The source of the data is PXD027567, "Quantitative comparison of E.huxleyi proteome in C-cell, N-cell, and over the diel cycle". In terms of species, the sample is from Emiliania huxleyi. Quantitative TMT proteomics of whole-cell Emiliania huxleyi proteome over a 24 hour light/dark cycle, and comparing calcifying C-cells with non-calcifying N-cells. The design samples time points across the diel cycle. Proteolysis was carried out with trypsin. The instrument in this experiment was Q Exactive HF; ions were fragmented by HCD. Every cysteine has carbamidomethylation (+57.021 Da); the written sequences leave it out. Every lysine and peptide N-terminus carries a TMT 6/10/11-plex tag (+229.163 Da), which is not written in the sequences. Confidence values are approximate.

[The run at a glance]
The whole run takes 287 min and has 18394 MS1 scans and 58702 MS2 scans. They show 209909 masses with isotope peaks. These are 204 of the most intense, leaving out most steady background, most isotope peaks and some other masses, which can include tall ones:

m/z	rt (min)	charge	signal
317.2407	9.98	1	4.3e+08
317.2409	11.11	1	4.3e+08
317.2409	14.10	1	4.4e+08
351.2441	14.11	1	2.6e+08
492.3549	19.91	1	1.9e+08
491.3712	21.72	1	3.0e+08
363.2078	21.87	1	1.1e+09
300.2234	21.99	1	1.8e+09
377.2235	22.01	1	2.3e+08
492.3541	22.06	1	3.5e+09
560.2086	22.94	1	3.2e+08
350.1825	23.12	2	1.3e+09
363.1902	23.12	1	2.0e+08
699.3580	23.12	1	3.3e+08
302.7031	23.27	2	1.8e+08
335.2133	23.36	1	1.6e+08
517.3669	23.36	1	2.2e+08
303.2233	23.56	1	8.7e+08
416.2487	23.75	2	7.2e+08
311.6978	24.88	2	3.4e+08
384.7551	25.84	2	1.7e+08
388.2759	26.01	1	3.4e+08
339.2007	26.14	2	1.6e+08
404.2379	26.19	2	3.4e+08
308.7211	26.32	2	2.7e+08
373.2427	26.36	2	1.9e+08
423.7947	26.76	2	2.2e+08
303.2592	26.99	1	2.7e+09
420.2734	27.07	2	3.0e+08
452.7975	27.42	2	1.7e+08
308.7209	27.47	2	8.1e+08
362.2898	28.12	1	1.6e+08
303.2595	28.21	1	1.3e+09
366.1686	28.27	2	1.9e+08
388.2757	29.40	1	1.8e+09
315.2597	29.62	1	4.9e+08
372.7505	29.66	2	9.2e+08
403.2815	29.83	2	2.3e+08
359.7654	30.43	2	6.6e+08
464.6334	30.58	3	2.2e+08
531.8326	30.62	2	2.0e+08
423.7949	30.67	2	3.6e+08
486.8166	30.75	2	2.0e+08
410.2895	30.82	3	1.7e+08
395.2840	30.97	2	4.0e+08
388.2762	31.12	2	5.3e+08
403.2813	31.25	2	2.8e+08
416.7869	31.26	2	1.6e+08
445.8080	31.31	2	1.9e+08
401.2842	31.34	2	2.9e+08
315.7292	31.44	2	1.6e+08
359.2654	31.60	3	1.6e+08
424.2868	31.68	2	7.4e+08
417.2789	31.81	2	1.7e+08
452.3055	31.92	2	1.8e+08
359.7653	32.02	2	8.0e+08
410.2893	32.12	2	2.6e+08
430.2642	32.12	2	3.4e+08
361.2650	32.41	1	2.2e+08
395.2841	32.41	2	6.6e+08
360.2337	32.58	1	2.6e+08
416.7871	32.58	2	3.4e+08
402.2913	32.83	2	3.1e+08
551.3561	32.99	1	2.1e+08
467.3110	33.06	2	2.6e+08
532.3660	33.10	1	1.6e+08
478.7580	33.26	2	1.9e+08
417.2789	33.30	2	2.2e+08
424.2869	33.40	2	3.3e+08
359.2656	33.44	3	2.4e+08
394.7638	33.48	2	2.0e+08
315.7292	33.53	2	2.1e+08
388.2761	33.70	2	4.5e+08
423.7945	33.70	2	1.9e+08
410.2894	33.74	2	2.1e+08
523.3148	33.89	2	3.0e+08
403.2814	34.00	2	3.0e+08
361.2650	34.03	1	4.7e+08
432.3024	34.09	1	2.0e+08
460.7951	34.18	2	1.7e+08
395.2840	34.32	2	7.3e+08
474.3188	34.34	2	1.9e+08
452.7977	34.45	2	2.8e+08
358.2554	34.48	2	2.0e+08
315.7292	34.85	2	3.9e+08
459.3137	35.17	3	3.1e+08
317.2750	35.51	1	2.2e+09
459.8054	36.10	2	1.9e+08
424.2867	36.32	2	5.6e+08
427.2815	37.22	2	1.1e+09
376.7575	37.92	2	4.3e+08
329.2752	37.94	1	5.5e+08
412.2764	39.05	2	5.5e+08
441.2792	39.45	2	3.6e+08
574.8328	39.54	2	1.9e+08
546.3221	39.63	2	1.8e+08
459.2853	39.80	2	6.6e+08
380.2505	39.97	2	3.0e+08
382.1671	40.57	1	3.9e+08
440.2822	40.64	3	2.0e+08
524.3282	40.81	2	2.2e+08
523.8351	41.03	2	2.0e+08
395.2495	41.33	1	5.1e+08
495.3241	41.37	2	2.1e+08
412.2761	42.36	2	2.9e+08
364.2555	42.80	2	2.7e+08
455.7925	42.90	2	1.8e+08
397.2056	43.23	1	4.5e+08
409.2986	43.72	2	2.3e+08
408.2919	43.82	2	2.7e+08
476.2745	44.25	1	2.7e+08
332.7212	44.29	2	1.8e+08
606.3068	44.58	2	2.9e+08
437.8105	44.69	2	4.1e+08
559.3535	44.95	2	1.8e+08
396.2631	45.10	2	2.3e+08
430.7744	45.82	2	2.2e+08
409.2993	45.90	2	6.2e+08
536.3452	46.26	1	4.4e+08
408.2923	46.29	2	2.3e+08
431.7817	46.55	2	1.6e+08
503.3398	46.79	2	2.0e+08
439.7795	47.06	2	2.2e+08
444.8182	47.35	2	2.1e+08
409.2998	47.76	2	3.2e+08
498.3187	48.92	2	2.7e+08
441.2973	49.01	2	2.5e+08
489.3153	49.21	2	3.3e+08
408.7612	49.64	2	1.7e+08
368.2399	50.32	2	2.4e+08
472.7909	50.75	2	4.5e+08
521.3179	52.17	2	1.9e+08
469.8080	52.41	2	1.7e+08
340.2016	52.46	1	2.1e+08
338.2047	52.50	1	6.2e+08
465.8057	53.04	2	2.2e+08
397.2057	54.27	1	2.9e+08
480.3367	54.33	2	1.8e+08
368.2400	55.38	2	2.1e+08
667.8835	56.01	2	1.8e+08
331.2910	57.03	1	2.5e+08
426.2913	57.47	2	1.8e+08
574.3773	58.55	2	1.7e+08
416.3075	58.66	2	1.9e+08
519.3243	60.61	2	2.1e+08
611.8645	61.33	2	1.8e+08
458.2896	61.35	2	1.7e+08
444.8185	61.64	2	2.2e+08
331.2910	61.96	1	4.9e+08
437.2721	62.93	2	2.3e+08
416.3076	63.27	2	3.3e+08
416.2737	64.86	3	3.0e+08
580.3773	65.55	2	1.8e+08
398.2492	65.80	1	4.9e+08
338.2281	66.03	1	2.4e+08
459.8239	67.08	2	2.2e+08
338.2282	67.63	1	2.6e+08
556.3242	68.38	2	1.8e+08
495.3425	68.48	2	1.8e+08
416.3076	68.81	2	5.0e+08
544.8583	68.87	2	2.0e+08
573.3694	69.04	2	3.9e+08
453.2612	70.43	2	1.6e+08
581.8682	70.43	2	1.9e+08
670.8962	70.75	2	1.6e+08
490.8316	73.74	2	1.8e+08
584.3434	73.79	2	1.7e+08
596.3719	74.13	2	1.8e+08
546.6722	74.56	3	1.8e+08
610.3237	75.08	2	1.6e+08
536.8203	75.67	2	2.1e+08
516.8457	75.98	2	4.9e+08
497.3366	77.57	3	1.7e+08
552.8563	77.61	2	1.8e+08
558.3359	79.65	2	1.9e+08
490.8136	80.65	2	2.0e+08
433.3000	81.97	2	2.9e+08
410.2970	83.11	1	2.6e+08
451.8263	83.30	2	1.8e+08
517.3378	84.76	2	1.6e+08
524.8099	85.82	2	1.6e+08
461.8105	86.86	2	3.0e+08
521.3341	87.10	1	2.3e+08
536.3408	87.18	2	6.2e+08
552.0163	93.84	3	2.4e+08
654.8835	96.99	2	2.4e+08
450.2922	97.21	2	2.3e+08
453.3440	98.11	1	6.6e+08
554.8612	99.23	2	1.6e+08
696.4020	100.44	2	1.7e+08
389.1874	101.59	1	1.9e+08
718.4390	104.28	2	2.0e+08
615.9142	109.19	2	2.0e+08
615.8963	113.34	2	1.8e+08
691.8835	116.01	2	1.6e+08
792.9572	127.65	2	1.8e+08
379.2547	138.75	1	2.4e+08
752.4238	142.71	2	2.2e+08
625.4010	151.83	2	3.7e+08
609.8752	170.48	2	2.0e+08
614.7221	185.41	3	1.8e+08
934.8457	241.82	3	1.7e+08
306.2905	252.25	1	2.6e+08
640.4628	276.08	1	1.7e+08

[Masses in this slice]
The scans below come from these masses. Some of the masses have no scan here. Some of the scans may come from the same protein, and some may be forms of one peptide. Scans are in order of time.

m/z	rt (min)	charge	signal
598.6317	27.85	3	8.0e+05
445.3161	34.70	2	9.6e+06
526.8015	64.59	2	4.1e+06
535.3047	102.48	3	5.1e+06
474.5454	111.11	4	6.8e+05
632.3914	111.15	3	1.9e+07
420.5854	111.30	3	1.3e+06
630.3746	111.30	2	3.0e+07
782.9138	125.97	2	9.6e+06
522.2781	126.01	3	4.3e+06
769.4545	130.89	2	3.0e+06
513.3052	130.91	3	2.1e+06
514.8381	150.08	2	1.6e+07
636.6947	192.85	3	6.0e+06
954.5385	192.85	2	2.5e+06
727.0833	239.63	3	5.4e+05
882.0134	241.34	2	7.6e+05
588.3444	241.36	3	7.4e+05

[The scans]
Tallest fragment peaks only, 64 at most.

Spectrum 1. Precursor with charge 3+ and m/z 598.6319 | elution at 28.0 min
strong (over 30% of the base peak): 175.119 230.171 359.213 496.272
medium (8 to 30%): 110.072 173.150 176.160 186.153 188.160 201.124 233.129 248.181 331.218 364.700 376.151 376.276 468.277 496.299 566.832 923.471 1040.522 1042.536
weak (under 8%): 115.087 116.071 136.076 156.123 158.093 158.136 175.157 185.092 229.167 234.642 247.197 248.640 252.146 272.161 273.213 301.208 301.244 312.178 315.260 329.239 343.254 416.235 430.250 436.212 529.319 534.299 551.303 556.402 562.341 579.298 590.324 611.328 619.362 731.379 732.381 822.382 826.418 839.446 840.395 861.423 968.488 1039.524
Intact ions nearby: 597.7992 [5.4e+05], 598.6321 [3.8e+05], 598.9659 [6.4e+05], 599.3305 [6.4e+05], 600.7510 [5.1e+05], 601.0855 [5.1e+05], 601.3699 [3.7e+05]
Ion assignments:
| m/z | ion |
|---|---|
| 175.12 | y1+ +R |
| 312.18 | y2+ +H |
| 496.30 | y4+ +AI |
| 611.33 | y5+ +D |
| 826.42 | y7+ +SQ |
| 923.47 | y8+ +P |
| 359.21 | b1+ +E |
| 496.27 | b2+ +H |
| 248.64 | b2++ |
| 436.21 | b5++ +PYD |
| 158.09 | y1-NH3+ |
| 331.22 | a1+ |
| 468.28 | a2+ |
| 376.15 | internal PYD |
| 110.07 | imm(H) |
| 136.08 | imm(Y) |
| 230.17 | tag ion |
Peptide call: EHPYDPSQDAIHR 0.99

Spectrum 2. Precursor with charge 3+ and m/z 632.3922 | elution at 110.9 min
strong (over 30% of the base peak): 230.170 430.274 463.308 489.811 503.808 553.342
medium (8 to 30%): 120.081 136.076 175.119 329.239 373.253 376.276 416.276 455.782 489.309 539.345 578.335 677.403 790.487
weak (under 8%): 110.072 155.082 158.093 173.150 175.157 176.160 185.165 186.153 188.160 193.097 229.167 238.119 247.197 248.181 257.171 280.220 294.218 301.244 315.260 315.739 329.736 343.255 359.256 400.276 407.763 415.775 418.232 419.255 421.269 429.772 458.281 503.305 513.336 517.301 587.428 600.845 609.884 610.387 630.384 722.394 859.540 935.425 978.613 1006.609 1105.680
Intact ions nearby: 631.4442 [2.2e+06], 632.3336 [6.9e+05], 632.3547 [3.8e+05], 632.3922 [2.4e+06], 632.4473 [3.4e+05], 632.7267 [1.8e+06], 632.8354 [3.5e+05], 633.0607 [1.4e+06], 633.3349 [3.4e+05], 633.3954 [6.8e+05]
Ion assignments:
| m/z | ion |
|---|---|
| 376.28 | y1+ +K |
| 463.31 | y2+ +S |
| 578.34 | y3+ +D |
| 677.40 | y4+ +V |
| 790.49 | y5+ +I |
| 587.43 | b1+ +K |
| 294.22 | b1++ |
| 329.74 | b2++ +A |
| 373.25 | b3++ +S |
| 859.54 | b4+ +N |
| 430.27 | b4++ |
| 1006.61 | b5+ +F |
| 503.81 | b5++ |
| 1105.68 | b6+ +V |
| 553.34 | b6++ |
| 609.88 | b7++ +I |
| 421.27 | b4-H2O++ |
| 978.61 | a5+ |
| 120.08 | imm(F) |
| 230.17 | tag ion |
| 610.39 | b7++ iso1 |
Peptide call: KASNFVIVDSK 0.99

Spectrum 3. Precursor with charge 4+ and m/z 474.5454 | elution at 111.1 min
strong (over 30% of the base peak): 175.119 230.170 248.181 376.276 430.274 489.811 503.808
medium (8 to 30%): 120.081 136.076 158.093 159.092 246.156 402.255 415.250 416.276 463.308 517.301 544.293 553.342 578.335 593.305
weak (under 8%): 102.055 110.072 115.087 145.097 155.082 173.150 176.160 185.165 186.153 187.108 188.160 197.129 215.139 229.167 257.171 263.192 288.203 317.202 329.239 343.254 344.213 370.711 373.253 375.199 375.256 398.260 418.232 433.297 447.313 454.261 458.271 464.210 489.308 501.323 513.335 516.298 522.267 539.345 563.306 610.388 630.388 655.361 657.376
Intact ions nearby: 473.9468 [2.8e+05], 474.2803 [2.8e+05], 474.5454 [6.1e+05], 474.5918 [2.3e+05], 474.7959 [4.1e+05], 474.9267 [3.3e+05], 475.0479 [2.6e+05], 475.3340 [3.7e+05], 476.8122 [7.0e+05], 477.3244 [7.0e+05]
The same neutral mass as scan 2, in a different charge state and at about the same time. Shared peaks include that scan's b3++, b4++, b5++, b6++, y1+, y2+ and y3+.
Ion assignments:
| m/z | ion |
|---|---|
| 376.28 | y1+ +K |
| 463.31 | y2+ +S |
| 578.34 | y3+ +D |
| 373.25 | b3++ +KAS |
| 430.27 | b4++ +N |
| 503.81 | b5++ +F |
| 553.34 | b6++ +V |
| 120.08 | imm(F) |
| 230.17 | tag ion |
Peptide call: KASNFVIVDSK 0.99

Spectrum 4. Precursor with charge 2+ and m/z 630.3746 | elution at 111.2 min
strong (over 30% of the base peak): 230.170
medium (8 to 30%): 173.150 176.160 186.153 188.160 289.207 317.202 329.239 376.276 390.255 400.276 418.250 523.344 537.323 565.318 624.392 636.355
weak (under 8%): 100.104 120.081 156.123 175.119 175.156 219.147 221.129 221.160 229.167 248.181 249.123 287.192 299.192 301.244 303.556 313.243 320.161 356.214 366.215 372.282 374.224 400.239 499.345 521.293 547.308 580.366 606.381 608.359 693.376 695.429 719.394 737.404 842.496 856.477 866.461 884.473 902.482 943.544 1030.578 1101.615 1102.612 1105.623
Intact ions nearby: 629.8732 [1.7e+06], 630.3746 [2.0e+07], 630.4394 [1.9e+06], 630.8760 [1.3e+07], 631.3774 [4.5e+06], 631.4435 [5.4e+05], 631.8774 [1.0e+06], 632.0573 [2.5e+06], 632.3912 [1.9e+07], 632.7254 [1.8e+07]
Ion assignments:
| m/z | ion |
|---|---|
| 376.28 | y1+ +K |
| 523.34 | y2+ +F |
| 624.39 | y3+ +T |
| 695.43 | y4+ +A |
| 842.50 | y5+ +F |
| 943.54 | y6+ +T |
| 317.20 | b1+ +S |
| 418.25 | b2+ +T |
| 565.32 | b3+ +F |
| 636.36 | b4+ +A |
| 737.40 | b5+ +T |
| 884.47 | b6+ +F |
| 606.38 | y3-H2O+ |
| 400.24 | b2-H2O+ |
| 547.31 | b3-H2O+ |
| 719.39 | b5-H2O+ |
| 866.46 | b6-H2O+ |
| 289.21 | a1+ |
| 390.26 | a2+ |
| 537.32 | a3+ |
| 608.36 | a4+ |
| 856.48 | a6+ |
| 221.13 | internal TF-CO |
| 249.12 | internal TF |
| 320.16 | internal TFA |
| 120.08 | imm(F) |
| 230.17 | tag ion |
Peptide call: STFATFK 0.99

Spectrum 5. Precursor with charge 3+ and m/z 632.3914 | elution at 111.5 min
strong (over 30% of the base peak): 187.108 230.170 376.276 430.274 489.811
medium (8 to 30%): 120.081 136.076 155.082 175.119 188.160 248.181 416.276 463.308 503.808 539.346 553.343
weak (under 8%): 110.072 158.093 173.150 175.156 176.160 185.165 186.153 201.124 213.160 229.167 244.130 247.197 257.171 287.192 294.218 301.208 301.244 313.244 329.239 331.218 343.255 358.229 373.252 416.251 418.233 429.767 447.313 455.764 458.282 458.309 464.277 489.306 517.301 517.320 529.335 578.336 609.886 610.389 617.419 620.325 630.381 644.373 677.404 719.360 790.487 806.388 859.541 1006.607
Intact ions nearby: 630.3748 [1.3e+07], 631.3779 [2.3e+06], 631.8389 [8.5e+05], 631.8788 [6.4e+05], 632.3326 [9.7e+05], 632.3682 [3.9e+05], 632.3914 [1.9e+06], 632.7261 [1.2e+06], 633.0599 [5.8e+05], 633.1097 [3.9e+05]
Same neutral mass as scan 3, in a different charge state and at about the same time. Recurring here: that scan's b3++, b4++, b5++, b6++, y1+, y2+ and y3+.
Ion assignments:
| m/z | ion |
|---|---|
| 376.28 | y1+ +K |
| 463.31 | y2+ +S |
| 578.34 | y3+ +D |
| 677.40 | y4+ +V |
| 790.49 | y5+ +I |
| 294.22 | b1++ +K |
| 373.25 | b3++ +AS |
| 859.54 | b4+ +N |
| 430.27 | b4++ |
| 1006.61 | b5+ +F |
| 503.81 | b5++ |
| 553.34 | b6++ +V |
| 609.89 | b7++ +I |
| 120.08 | imm(F) |
| 230.17 | tag ion |
| 610.39 | b7++ iso1 |
Peptide call: KASNFVIVDSK 0.99

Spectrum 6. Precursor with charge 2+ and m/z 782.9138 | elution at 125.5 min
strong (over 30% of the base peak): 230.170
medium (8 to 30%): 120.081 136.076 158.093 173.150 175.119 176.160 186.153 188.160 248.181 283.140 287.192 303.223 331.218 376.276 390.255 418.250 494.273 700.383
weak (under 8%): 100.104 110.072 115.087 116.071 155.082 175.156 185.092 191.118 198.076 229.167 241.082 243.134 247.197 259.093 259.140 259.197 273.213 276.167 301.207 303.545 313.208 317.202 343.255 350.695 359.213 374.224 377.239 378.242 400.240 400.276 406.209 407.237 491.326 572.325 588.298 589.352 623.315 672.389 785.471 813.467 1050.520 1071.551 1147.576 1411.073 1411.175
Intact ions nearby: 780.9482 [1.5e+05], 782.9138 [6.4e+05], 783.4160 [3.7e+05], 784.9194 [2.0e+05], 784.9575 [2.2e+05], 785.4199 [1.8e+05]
Ion assignments:
| m/z | ion |
|---|---|
| 175.12 | y1+ +R |
| 276.17 | y2+ +T |
| 494.27 | y4+ +AF |
| 623.32 | y5+ +E |
| 1050.52 | y9+ |
| 1147.58 | y10+ +P |
| 331.22 | b1+ +T |
| 418.25 | b2+ +S |
| 572.33 | b4+ +PG |
| 700.38 | b5+ +Q |
| 813.47 | b6+ +I |
| 1071.55 | b8+ +EE |
| 158.09 | y1-NH3+ |
| 259.14 | y2-NH3+ |
| 406.21 | y3-NH3+ |
| 400.24 | b2-H2O+ |
| 303.22 | a1+ |
| 390.26 | a2+ |
| 672.39 | a5+ |
| 785.47 | a6+ |
| 283.14 | internal PGQ |
| 120.08 | imm(F) |
| 230.17 | tag ion |
Peptide call: TSPGQIEEAFTR 0.99

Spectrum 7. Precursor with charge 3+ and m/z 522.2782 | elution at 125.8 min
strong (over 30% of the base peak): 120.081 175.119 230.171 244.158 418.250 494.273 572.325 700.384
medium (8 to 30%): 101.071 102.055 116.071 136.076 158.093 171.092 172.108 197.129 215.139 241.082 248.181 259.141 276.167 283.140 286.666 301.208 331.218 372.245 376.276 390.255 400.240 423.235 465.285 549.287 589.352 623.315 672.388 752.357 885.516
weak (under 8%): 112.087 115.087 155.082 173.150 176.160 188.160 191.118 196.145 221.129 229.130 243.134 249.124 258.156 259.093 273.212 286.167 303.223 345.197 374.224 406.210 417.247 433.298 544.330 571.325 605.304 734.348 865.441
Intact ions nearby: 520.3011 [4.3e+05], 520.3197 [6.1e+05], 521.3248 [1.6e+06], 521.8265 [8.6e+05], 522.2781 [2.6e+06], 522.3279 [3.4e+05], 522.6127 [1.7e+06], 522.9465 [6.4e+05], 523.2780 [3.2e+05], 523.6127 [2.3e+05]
Same neutral mass as scan 6, at another charge and at about the same time. Recurring here: scan 6's b1+, b2+, b4+, b5+, y1+, y2+, y4+ and y5+.
Ion assignments:
| m/z | ion |
|---|---|
| 175.12 | y1+ +R |
| 276.17 | y2+ +T |
| 423.24 | y3+ +F |
| 494.27 | y4+ +A |
| 623.32 | y5+ +E |
| 752.36 | y6+ +E |
| 865.44 | y7+ +I |
| 331.22 | b1+ +T |
| 418.25 | b2+ +S |
| 572.33 | b4+ +PG |
| 700.38 | b5+ +Q |
| 158.09 | y1-NH3+ |
| 258.16 | y2-H2O+ |
| 259.14 | y2-NH3+ |
| 406.21 | y3-NH3+ |
| 605.30 | y5-H2O+ |
| 734.35 | y6-H2O+ |
| 400.24 | b2-H2O+ |
| 303.22 | a1+ |
| 390.26 | a2+ |
| 544.33 | a4+ |
| 672.39 | a5+ |
| 155.08 | internal PG |
| 215.14 | internal IE-CO |
| 221.13 | internal FT-CO |
| 241.08 | internal EE-H2O |
| 243.13 | internal IE |
| 249.12 | internal FT |
| 259.09 | internal EE |
| 283.14 | internal PGQ |
| 101.07 | imm(Q) |
| 102.06 | imm(E) |
| 112.09 | imm(R-NH3) |
| 120.08 | imm(F) |
| 230.17 | tag ion |
Peptide call: TSPGQIEEAFTR 0.99

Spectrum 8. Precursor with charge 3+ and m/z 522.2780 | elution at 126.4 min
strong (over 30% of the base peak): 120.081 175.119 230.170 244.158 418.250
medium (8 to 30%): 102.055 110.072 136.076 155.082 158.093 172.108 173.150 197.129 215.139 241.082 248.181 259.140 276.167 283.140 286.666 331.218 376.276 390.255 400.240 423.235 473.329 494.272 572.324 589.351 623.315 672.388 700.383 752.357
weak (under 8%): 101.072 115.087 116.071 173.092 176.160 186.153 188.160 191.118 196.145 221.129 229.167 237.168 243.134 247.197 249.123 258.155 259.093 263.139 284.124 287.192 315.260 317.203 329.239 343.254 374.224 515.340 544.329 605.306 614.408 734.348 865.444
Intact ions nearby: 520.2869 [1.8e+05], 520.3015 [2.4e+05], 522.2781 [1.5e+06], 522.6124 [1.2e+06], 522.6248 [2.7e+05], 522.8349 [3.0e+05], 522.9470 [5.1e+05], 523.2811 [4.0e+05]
The same precursor as scan 7. Shared peaks include scan 7's b5+, y1+, y2+, y3+, y4+, y5+, y6+ and y7+.
Ion assignments:
| m/z | ion |
|---|---|
| 175.12 | y1+ +R |
| 276.17 | y2+ +T |
| 423.24 | y3+ +F |
| 494.27 | y4+ +A |
| 623.32 | y5+ +E |
| 752.36 | y6+ +E |
| 865.44 | y7+ +I |
| 331.22 | b1+ +T |
| 418.25 | b2+ +S |
| 572.32 | b4+ +PG |
| 700.38 | b5+ +Q |
| 158.09 | y1-NH3+ |
| 258.16 | y2-H2O+ |
| 259.14 | y2-NH3+ |
| 605.31 | y5-H2O+ |
| 734.35 | y6-H2O+ |
| 400.24 | b2-H2O+ |
| 390.26 | a2+ |
| 544.33 | a4+ |
| 672.39 | a5+ |
| 155.08 | internal PG |
| 215.14 | internal IE-CO |
| 221.13 | internal FT-CO |
| 241.08 | internal EE-H2O |
| 243.13 | internal IE |
| 249.12 | internal FT |
| 259.09 | internal EE |
| 283.14 | internal PGQ |
| 101.07 | imm(Q) |
| 102.06 | imm(E) |
| 120.08 | imm(F) |
| 230.17 | tag ion |
Peptide call: TSPGQIEEAFTR 0.99

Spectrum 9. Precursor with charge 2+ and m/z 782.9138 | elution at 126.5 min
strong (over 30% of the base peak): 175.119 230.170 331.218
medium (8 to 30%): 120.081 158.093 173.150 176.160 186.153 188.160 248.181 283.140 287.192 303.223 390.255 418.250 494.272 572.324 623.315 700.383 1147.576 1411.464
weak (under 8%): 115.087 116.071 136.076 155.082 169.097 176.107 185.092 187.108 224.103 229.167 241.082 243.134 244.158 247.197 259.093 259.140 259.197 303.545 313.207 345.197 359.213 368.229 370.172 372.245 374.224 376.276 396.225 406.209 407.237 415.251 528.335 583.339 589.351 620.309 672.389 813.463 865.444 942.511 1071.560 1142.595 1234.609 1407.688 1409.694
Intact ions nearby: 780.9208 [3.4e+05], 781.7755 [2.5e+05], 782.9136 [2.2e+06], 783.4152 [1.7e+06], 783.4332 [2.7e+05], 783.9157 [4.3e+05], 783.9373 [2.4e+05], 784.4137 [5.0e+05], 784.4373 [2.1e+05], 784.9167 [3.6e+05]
Same precursor as scan 6. Shared peaks include that scan's b4+, b5+, b6+, b8+, y1+, y4+, y5+ and y10+.
Ion assignments:
| m/z | ion |
|---|---|
| 175.12 | y1+ +R |
| 494.27 | y4+ +AFT |
| 623.32 | y5+ +E |
| 865.44 | y7+ +IE |
| 1147.58 | y10+ +PGQ |
| 1234.61 | y11+ +S |
| 331.22 | b1+ +T |
| 418.25 | b2+ +S |
| 572.32 | b4+ +PG |
| 700.38 | b5+ +Q |
| 813.46 | b6+ +I |
| 942.51 | b7+ +E |
| 1071.56 | b8+ +E |
| 1142.60 | b9+ +A |
| 158.09 | y1-NH3+ |
| 259.14 | y2-NH3+ |
| 406.21 | y3-NH3+ |
| 303.22 | a1+ |
| 390.26 | a2+ |
| 672.39 | a5+ |
| 155.08 | internal PG |
| 185.09 | internal SP |
| 241.08 | internal EE-H2O |
| 243.13 | internal IE |
| 259.09 | internal EE |
| 283.14 | internal PGQ |
| 370.17 | internal SPGQ |
| 396.23 | internal PGQI |
| 120.08 | imm(F) |
| 230.17 | tag ion |
Peptide call: TSPGQIEEAFTR 0.99

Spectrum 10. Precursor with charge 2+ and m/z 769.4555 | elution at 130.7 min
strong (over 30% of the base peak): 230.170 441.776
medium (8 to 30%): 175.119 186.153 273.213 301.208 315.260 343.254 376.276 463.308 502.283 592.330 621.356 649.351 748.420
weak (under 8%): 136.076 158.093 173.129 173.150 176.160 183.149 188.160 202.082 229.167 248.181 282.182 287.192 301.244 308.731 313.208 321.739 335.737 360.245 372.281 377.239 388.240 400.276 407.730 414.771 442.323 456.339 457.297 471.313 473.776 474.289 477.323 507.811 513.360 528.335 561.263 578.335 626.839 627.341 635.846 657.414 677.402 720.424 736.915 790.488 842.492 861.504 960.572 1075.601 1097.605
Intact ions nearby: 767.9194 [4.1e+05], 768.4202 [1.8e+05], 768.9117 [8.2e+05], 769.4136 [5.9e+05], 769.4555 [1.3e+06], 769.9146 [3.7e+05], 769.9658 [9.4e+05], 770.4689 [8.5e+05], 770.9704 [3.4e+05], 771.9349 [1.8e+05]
Against scan 5, this peptide measures about 357.26 Da lighter. Shared peaks include scan 5's y1+, y2+, y3+, y4+ and y5+. Moved by the same mass: that scan's b4+ to 502.28 (b3+ here), b5+ to 649.35 (b4+ here).
Ion assignments:
| m/z | ion |
|---|---|
| 376.28 | y1+ +K |
| 463.31 | y2+ +S |
| 578.34 | y3+ +D |
| 677.40 | y4+ +V |
| 790.49 | y5+ +I |
| 301.21 | b1+ +A |
| 388.24 | b2+ +S |
| 502.28 | b3+ +N |
| 649.35 | b4+ +F |
| 748.42 | b5+ +V |
| 861.50 | b6+ +I |
| 960.57 | b7+ +V |
| 1075.60 | b8+ +D |
| 273.21 | a1+ |
| 360.25 | a2+ |
| 474.29 | a3+ |
| 621.36 | a4+ |
| 720.42 | a5+ |
| 230.17 | tag ion |
Peptide call: ASNFVIVDSK 0.99
Probable co-eluting peptide: LVASGANPIALQR (2+), giving y1+ 175.12, b2+ 442.32, b3+ 513.36, b5+ 657.41, b7+ 842.49, y11+ 1097.61

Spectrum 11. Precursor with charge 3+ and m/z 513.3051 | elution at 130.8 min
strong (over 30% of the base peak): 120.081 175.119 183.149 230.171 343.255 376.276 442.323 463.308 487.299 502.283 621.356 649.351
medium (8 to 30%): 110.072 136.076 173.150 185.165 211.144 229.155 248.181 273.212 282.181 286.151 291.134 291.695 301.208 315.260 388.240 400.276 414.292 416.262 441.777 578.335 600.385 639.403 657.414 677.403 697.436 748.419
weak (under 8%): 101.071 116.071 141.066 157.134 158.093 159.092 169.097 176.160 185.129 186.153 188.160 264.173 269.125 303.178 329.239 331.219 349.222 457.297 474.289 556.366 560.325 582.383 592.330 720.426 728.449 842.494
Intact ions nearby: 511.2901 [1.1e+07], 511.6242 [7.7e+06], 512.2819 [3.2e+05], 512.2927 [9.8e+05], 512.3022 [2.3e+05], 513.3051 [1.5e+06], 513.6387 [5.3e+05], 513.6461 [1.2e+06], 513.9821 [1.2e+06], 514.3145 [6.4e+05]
The same neutral mass as scan 10, in a different charge state and at about the same time. The peaks in common include scan 10's b2+, b3+, b4+, b5+, y1+, y2+, y3+ and y4+.
Ion assignments:
| m/z | ion |
|---|---|
| 376.28 | y1+ +K |
| 463.31 | y2+ +S |
| 578.34 | y3+ +D |
| 677.40 | y4+ +V |
| 301.21 | b1+ +A |
| 388.24 | b2+ +S |
| 502.28 | b3+ +N |
| 649.35 | b4+ +F |
| 748.42 | b5+ +V |
| 560.33 | y3-H2O+ |
| 273.21 | a1+ |
| 474.29 | a3+ |
| 621.36 | a4+ |
| 720.43 | a5+ |
| 120.08 | imm(F) |
| 230.17 | tag ion |
Peptide call: ASNFVIVDSK 0.99
Probable co-eluting peptide: LVASGANPIALQR (3+), giving y1+ 175.12, y2+ 303.18, y3+ 416.26, b2+ 442.32, y4+ 487.30, y5+ 600.39, b5+ 657.41, y6+ 697.44, b6+ 728.45, b7+ 842.49

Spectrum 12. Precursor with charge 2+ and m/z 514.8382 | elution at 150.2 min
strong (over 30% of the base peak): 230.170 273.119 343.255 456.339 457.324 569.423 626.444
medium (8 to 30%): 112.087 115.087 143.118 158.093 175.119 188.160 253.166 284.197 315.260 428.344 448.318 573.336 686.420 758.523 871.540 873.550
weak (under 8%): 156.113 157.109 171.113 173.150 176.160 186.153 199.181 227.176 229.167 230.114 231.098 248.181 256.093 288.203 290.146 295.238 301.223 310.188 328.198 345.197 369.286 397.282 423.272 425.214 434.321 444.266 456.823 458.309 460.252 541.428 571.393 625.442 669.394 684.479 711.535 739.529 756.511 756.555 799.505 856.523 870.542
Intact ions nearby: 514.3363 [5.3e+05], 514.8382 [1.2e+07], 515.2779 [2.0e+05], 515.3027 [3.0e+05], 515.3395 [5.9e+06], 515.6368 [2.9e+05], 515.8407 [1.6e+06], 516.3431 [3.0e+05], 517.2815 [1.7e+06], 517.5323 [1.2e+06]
Ion assignments:
| m/z | ion |
|---|---|
| 290.15 | y2+ +RD |
| 460.25 | y4+ +GI |
| 573.34 | y5+ +L |
| 686.42 | y6+ +L |
| 343.26 | b1+ +L |
| 456.34 | b2+ +L |
| 569.42 | b3+ +L |
| 626.44 | b4+ +G |
| 739.53 | b5+ +I |
| 448.32 | b6++ +R |
| 273.12 | y2-NH3+ |
| 669.39 | y6-NH3+ |
| 315.26 | a1+ |
| 428.34 | a2+ |
| 541.43 | a3+ |
| 711.54 | a5+ |
| 143.12 | internal LG-CO |
| 171.11 | internal LG |
| 199.18 | internal LL-CO |
| 227.18 | internal LL |
| 284.20 | internal LLG |
| 397.28 | internal LLGI |
| 112.09 | imm(R-NH3) |
| 230.17 | tag ion |
Peptide call: LLLGIRD 0.85

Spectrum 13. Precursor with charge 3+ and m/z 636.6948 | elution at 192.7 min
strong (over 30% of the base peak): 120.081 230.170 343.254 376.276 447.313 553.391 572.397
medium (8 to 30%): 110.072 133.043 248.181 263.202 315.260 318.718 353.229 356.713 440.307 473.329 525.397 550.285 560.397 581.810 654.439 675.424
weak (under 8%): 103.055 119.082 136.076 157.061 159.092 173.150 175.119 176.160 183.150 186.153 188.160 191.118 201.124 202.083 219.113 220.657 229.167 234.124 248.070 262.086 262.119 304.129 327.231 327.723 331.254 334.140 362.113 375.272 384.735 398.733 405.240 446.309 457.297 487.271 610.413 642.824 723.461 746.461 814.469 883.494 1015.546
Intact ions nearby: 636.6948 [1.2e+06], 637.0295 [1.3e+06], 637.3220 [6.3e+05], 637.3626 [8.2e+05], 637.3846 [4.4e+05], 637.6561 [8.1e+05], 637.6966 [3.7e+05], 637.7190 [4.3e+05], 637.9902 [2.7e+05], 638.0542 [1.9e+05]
Ion assignments:
| m/z | ion |
|---|---|
| 376.28 | y1+ +K |
| 447.31 | y2+ +A |
| 560.40 | y3+ +L |
| 675.42 | y4+ +D |
| 746.46 | y5+ +A |
| 343.25 | b1+ +L |
| 440.31 | b2+ +P |
| 553.39 | b3+ +I |
| 654.44 | b4+ +T |
| 814.47 | b5+ +C |
| 1015.55 | b7+ +SN |
| 883.49 | b6-H2O+ |
| 315.26 | a1+ |
| 525.40 | a3+ |
| 191.12 | internal FA-CO |
| 202.08 | internal SN |
| 219.11 | internal FA |
| 234.12 | internal NF-CO |
| 248.07 | internal CS |
| 262.09 | internal TC |
| 262.12 | internal NF |
| 334.14 | internal FAD |
| 362.11 | internal CSN |
| 120.08 | imm(F) |
| 133.04 | imm(C(cam)) |
| 230.17 | tag ion |
Peptide call: LPITCSNFADLAK 0.99

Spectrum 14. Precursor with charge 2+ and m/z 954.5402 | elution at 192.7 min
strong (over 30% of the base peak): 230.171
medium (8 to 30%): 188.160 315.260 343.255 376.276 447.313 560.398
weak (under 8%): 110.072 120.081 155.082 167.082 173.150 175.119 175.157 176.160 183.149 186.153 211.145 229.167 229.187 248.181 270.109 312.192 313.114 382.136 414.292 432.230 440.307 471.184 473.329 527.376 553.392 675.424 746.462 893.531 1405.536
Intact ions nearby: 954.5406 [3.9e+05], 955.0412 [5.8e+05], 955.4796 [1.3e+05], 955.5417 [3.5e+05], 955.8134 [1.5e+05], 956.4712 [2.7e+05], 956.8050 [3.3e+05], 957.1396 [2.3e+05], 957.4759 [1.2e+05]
Same neutral mass as scan 13, at another charge and at about the same time. Shared peaks include scan 13's b1+, b2+, b3+, y1+, y2+, y3+, y4+ and y5+.
Ion assignments:
| m/z | ion |
|---|---|
| 376.28 | y1+ +K |
| 447.31 | y2+ +A |
| 560.40 | y3+ +L |
| 675.42 | y4+ +D |
| 746.46 | y5+ +A |
| 893.53 | y6+ +F |
| 343.26 | b1+ +L |
| 440.31 | b2+ +P |
| 553.39 | b3+ +I |
| 315.26 | a1+ |
| 312.19 | internal PIT |
| 120.08 | imm(F) |
| 230.17 | tag ion |
Peptide call: LPITCSNFADLAK 0.99

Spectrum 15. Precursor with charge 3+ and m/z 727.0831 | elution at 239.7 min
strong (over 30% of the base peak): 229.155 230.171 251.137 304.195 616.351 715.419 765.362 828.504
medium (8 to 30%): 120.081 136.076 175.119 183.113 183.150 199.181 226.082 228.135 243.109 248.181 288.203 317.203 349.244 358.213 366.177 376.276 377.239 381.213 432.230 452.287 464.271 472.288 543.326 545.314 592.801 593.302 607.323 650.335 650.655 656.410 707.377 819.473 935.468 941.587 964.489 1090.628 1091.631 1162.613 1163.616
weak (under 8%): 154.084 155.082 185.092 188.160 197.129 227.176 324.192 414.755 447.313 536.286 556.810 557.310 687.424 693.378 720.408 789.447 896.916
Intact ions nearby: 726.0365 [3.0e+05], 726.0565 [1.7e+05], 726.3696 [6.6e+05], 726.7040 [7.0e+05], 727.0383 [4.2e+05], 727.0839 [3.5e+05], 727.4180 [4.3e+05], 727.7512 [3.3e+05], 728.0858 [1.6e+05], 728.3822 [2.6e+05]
Ion assignments:
| m/z | ion |
|---|---|
| 175.12 | y1+ +R |
| 288.20 | y2+ +I |
| 536.29 | y4+ +TM(ox) |
| 607.32 | y5+ +A |
| 720.41 | y6+ +I |
| 317.20 | b1+ +S |
| 432.23 | b2+ +D |
| 545.31 | b3+ +I |
| 616.35 | b4+ +A |
| 715.42 | b5+ +V |
| 828.50 | b6+ +L |
| 941.59 | b7+ +L |
| 472.29 | y4-CH4SO+ |
| 543.33 | y5-CH4SO+ |
| 656.41 | y6-CH4SO+ |
| 819.47 | y7-CH4SO+ |
| 687.42 | a5+ |
| 136.08 | imm(Y) |
| 230.17 | tag ion |
Peptide call: SDIAVLLINQYIATM(ox)IR 0.99

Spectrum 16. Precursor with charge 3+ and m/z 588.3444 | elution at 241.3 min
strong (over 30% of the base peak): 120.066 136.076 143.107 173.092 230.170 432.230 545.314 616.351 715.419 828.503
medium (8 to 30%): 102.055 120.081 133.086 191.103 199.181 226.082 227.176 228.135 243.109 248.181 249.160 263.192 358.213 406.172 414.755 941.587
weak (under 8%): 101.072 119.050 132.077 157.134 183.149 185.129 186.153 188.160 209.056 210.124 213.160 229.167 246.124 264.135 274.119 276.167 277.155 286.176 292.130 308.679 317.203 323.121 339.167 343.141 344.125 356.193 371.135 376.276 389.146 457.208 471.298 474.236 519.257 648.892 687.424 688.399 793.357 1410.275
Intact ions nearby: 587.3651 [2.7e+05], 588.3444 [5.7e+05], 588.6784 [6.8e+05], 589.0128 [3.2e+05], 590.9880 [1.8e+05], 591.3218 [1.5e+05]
Against scan 15, the neutral mass is about 416.22 Da lighter. The peaks in common include that scan's b1+, b2+, b3+, b4+, b5+, b6+ and b7+. Moved by the same mass: that scan's y4+ to 120.07 (y1+ here), y5+ to 191.10 (y2+ here).
Ion assignments:
| m/z | ion |
|---|---|
| 120.07 | y1+ +T |
| 191.10 | y2+ +A |
| 317.20 | b1+ +S |
| 432.23 | b2+ +D |
| 545.31 | b3+ +I |
| 616.35 | b4+ +A |
| 715.42 | b5+ +V |
| 828.50 | b6+ +L |
| 941.59 | b7+ +L |
| 102.06 | y1-H2O+ |
| 173.09 | y2-H2O+ |
| 286.18 | y3-H2O+ |
| 687.42 | a5+ |
| 157.13 | internal IA-CO |
| 185.13 | internal IA |
| 199.18 | internal LL-CO |
| 213.16 | internal VL |
| 227.18 | internal LL |
| 228.14 | internal IN |
| 243.11 | internal NQ |
| 249.16 | internal YI-CO |
| 264.14 | internal QY-CO |
| 277.16 | internal YI |
| 292.13 | internal QY |
| 356.19 | internal INQ |
| 406.17 | internal NQY |
| 519.26 | internal INQY |
| 101.07 | imm(Q) |
| 136.08 | imm(Y) |
| 230.17 | tag ion |
Peptide call: SDIAVLLINQYIAT 0.99

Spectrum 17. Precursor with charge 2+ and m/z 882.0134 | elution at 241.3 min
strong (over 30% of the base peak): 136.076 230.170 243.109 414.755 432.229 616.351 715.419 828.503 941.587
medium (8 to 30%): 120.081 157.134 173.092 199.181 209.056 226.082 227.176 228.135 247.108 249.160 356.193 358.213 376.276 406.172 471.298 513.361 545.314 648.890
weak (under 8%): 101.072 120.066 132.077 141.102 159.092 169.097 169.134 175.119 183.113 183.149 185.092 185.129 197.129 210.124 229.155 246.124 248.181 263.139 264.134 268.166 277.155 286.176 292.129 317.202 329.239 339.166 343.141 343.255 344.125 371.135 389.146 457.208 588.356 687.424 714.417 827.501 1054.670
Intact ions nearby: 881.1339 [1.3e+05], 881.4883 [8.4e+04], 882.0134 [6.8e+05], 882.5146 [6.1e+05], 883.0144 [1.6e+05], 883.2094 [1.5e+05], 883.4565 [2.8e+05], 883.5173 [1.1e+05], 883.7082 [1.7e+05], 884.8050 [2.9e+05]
Same neutral mass as scan 16, at another charge and at about the same time. Shared peaks include that scan's b1+, b2+, b3+, b4+, b5+, b6+, b7+ and y1+.
Ion assignments:
| m/z | ion |
|---|---|
| 120.07 | y1+ +T |
| 317.20 | b1+ +S |
| 432.23 | b2+ +D |
| 545.31 | b3+ +I |
| 616.35 | b4+ +A |
| 715.42 | b5+ +V |
| 828.50 | b6+ +L |
| 941.59 | b7+ +L |
| 1054.67 | b8+ +I |
| 173.09 | y2-H2O+ |
| 286.18 | y3-H2O+ |
| 588.36 | a4+ |
| 687.42 | a5+ |
| 157.13 | internal IA-CO |
| 185.13 | internal IA |
| 199.18 | internal LL-CO |
| 227.18 | internal LL |
| 228.14 | internal IN |
| 243.11 | internal NQ |
| 249.16 | internal YI-CO |
| 264.13 | internal QY-CO |
| 277.16 | internal YI |
| 292.13 | internal QY |
| 356.19 | internal INQ |
| 406.17 | internal NQY |
| 101.07 | imm(Q) |
| 136.08 | imm(Y) |
| 230.17 | tag ion |
Peptide call: SDIAVLLINQYIAT 0.99

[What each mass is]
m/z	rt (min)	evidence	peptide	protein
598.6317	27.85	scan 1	EHPYDPSQDAIHR	V-type proton ATPase subunit F (A0A7S3WVM9)
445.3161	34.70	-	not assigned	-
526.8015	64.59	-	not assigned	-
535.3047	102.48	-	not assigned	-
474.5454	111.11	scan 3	KASNFVIVDSK	V-type proton ATPase subunit F (A0A7S3WVM9)
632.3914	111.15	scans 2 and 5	KASNFVIVDSK	V-type proton ATPase subunit F (A0A7S3WVM9)
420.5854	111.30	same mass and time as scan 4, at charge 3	STFATFK	Peptidyl-prolyl cis-trans isomerase (R1DFG8)
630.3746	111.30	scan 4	STFATFK	Peptidyl-prolyl cis-trans isomerase (R1DFG8)
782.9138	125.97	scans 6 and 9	TSPGQIEEAFTR	V-type proton ATPase subunit F (A0A7S3WVM9)
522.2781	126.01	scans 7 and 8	TSPGQIEEAFTR	V-type proton ATPase subunit F (A0A7S3WVM9)
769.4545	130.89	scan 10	ASNFVIVDSK	V-type proton ATPase subunit F (A0A7S3WVM9)
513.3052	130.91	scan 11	ASNFVIVDSK	V-type proton ATPase subunit F (A0A7S3WVM9)
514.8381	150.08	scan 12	LLLGIRD	V-type proton ATPase subunit F (A0A7S3WVM9)
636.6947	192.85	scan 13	LPITCSNFADLAK	Peptidyl-prolyl cis-trans isomerase (R1DFG8)
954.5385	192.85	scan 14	LPITCSNFADLAK	Peptidyl-prolyl cis-trans isomerase (R1DFG8)
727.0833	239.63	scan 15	SDIAVLLINQYIATM(ox)IR	V-type proton ATPase subunit F (A0A7S3WVM9)
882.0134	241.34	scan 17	SDIAVLLINQYIAT	V-type proton ATPase subunit F (A0A7S3WVM9)
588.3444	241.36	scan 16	SDIAVLLINQYIAT	V-type proton ATPase subunit F (A0A7S3WVM9)

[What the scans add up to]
- Scans 1, 2, 3, 5, 6, 7, 8, 9, 10, 11, 12, 15, 16 and 17: 7 peptides of V-type proton ATPase subunit F (EHUX00137_LOCUS35796, A0A7S3WVM9). These scans cover residues 48-70, 75-91, 111-123 and 127-133 of its 133 residues.
- Scans 4, 13 and 14: 2 peptides of Peptidyl-prolyl cis-trans isomerase (EMIHUDRAFT_432900, R1DFG8). These scans cover residues 32-38 and 53-65 of its 216 residues.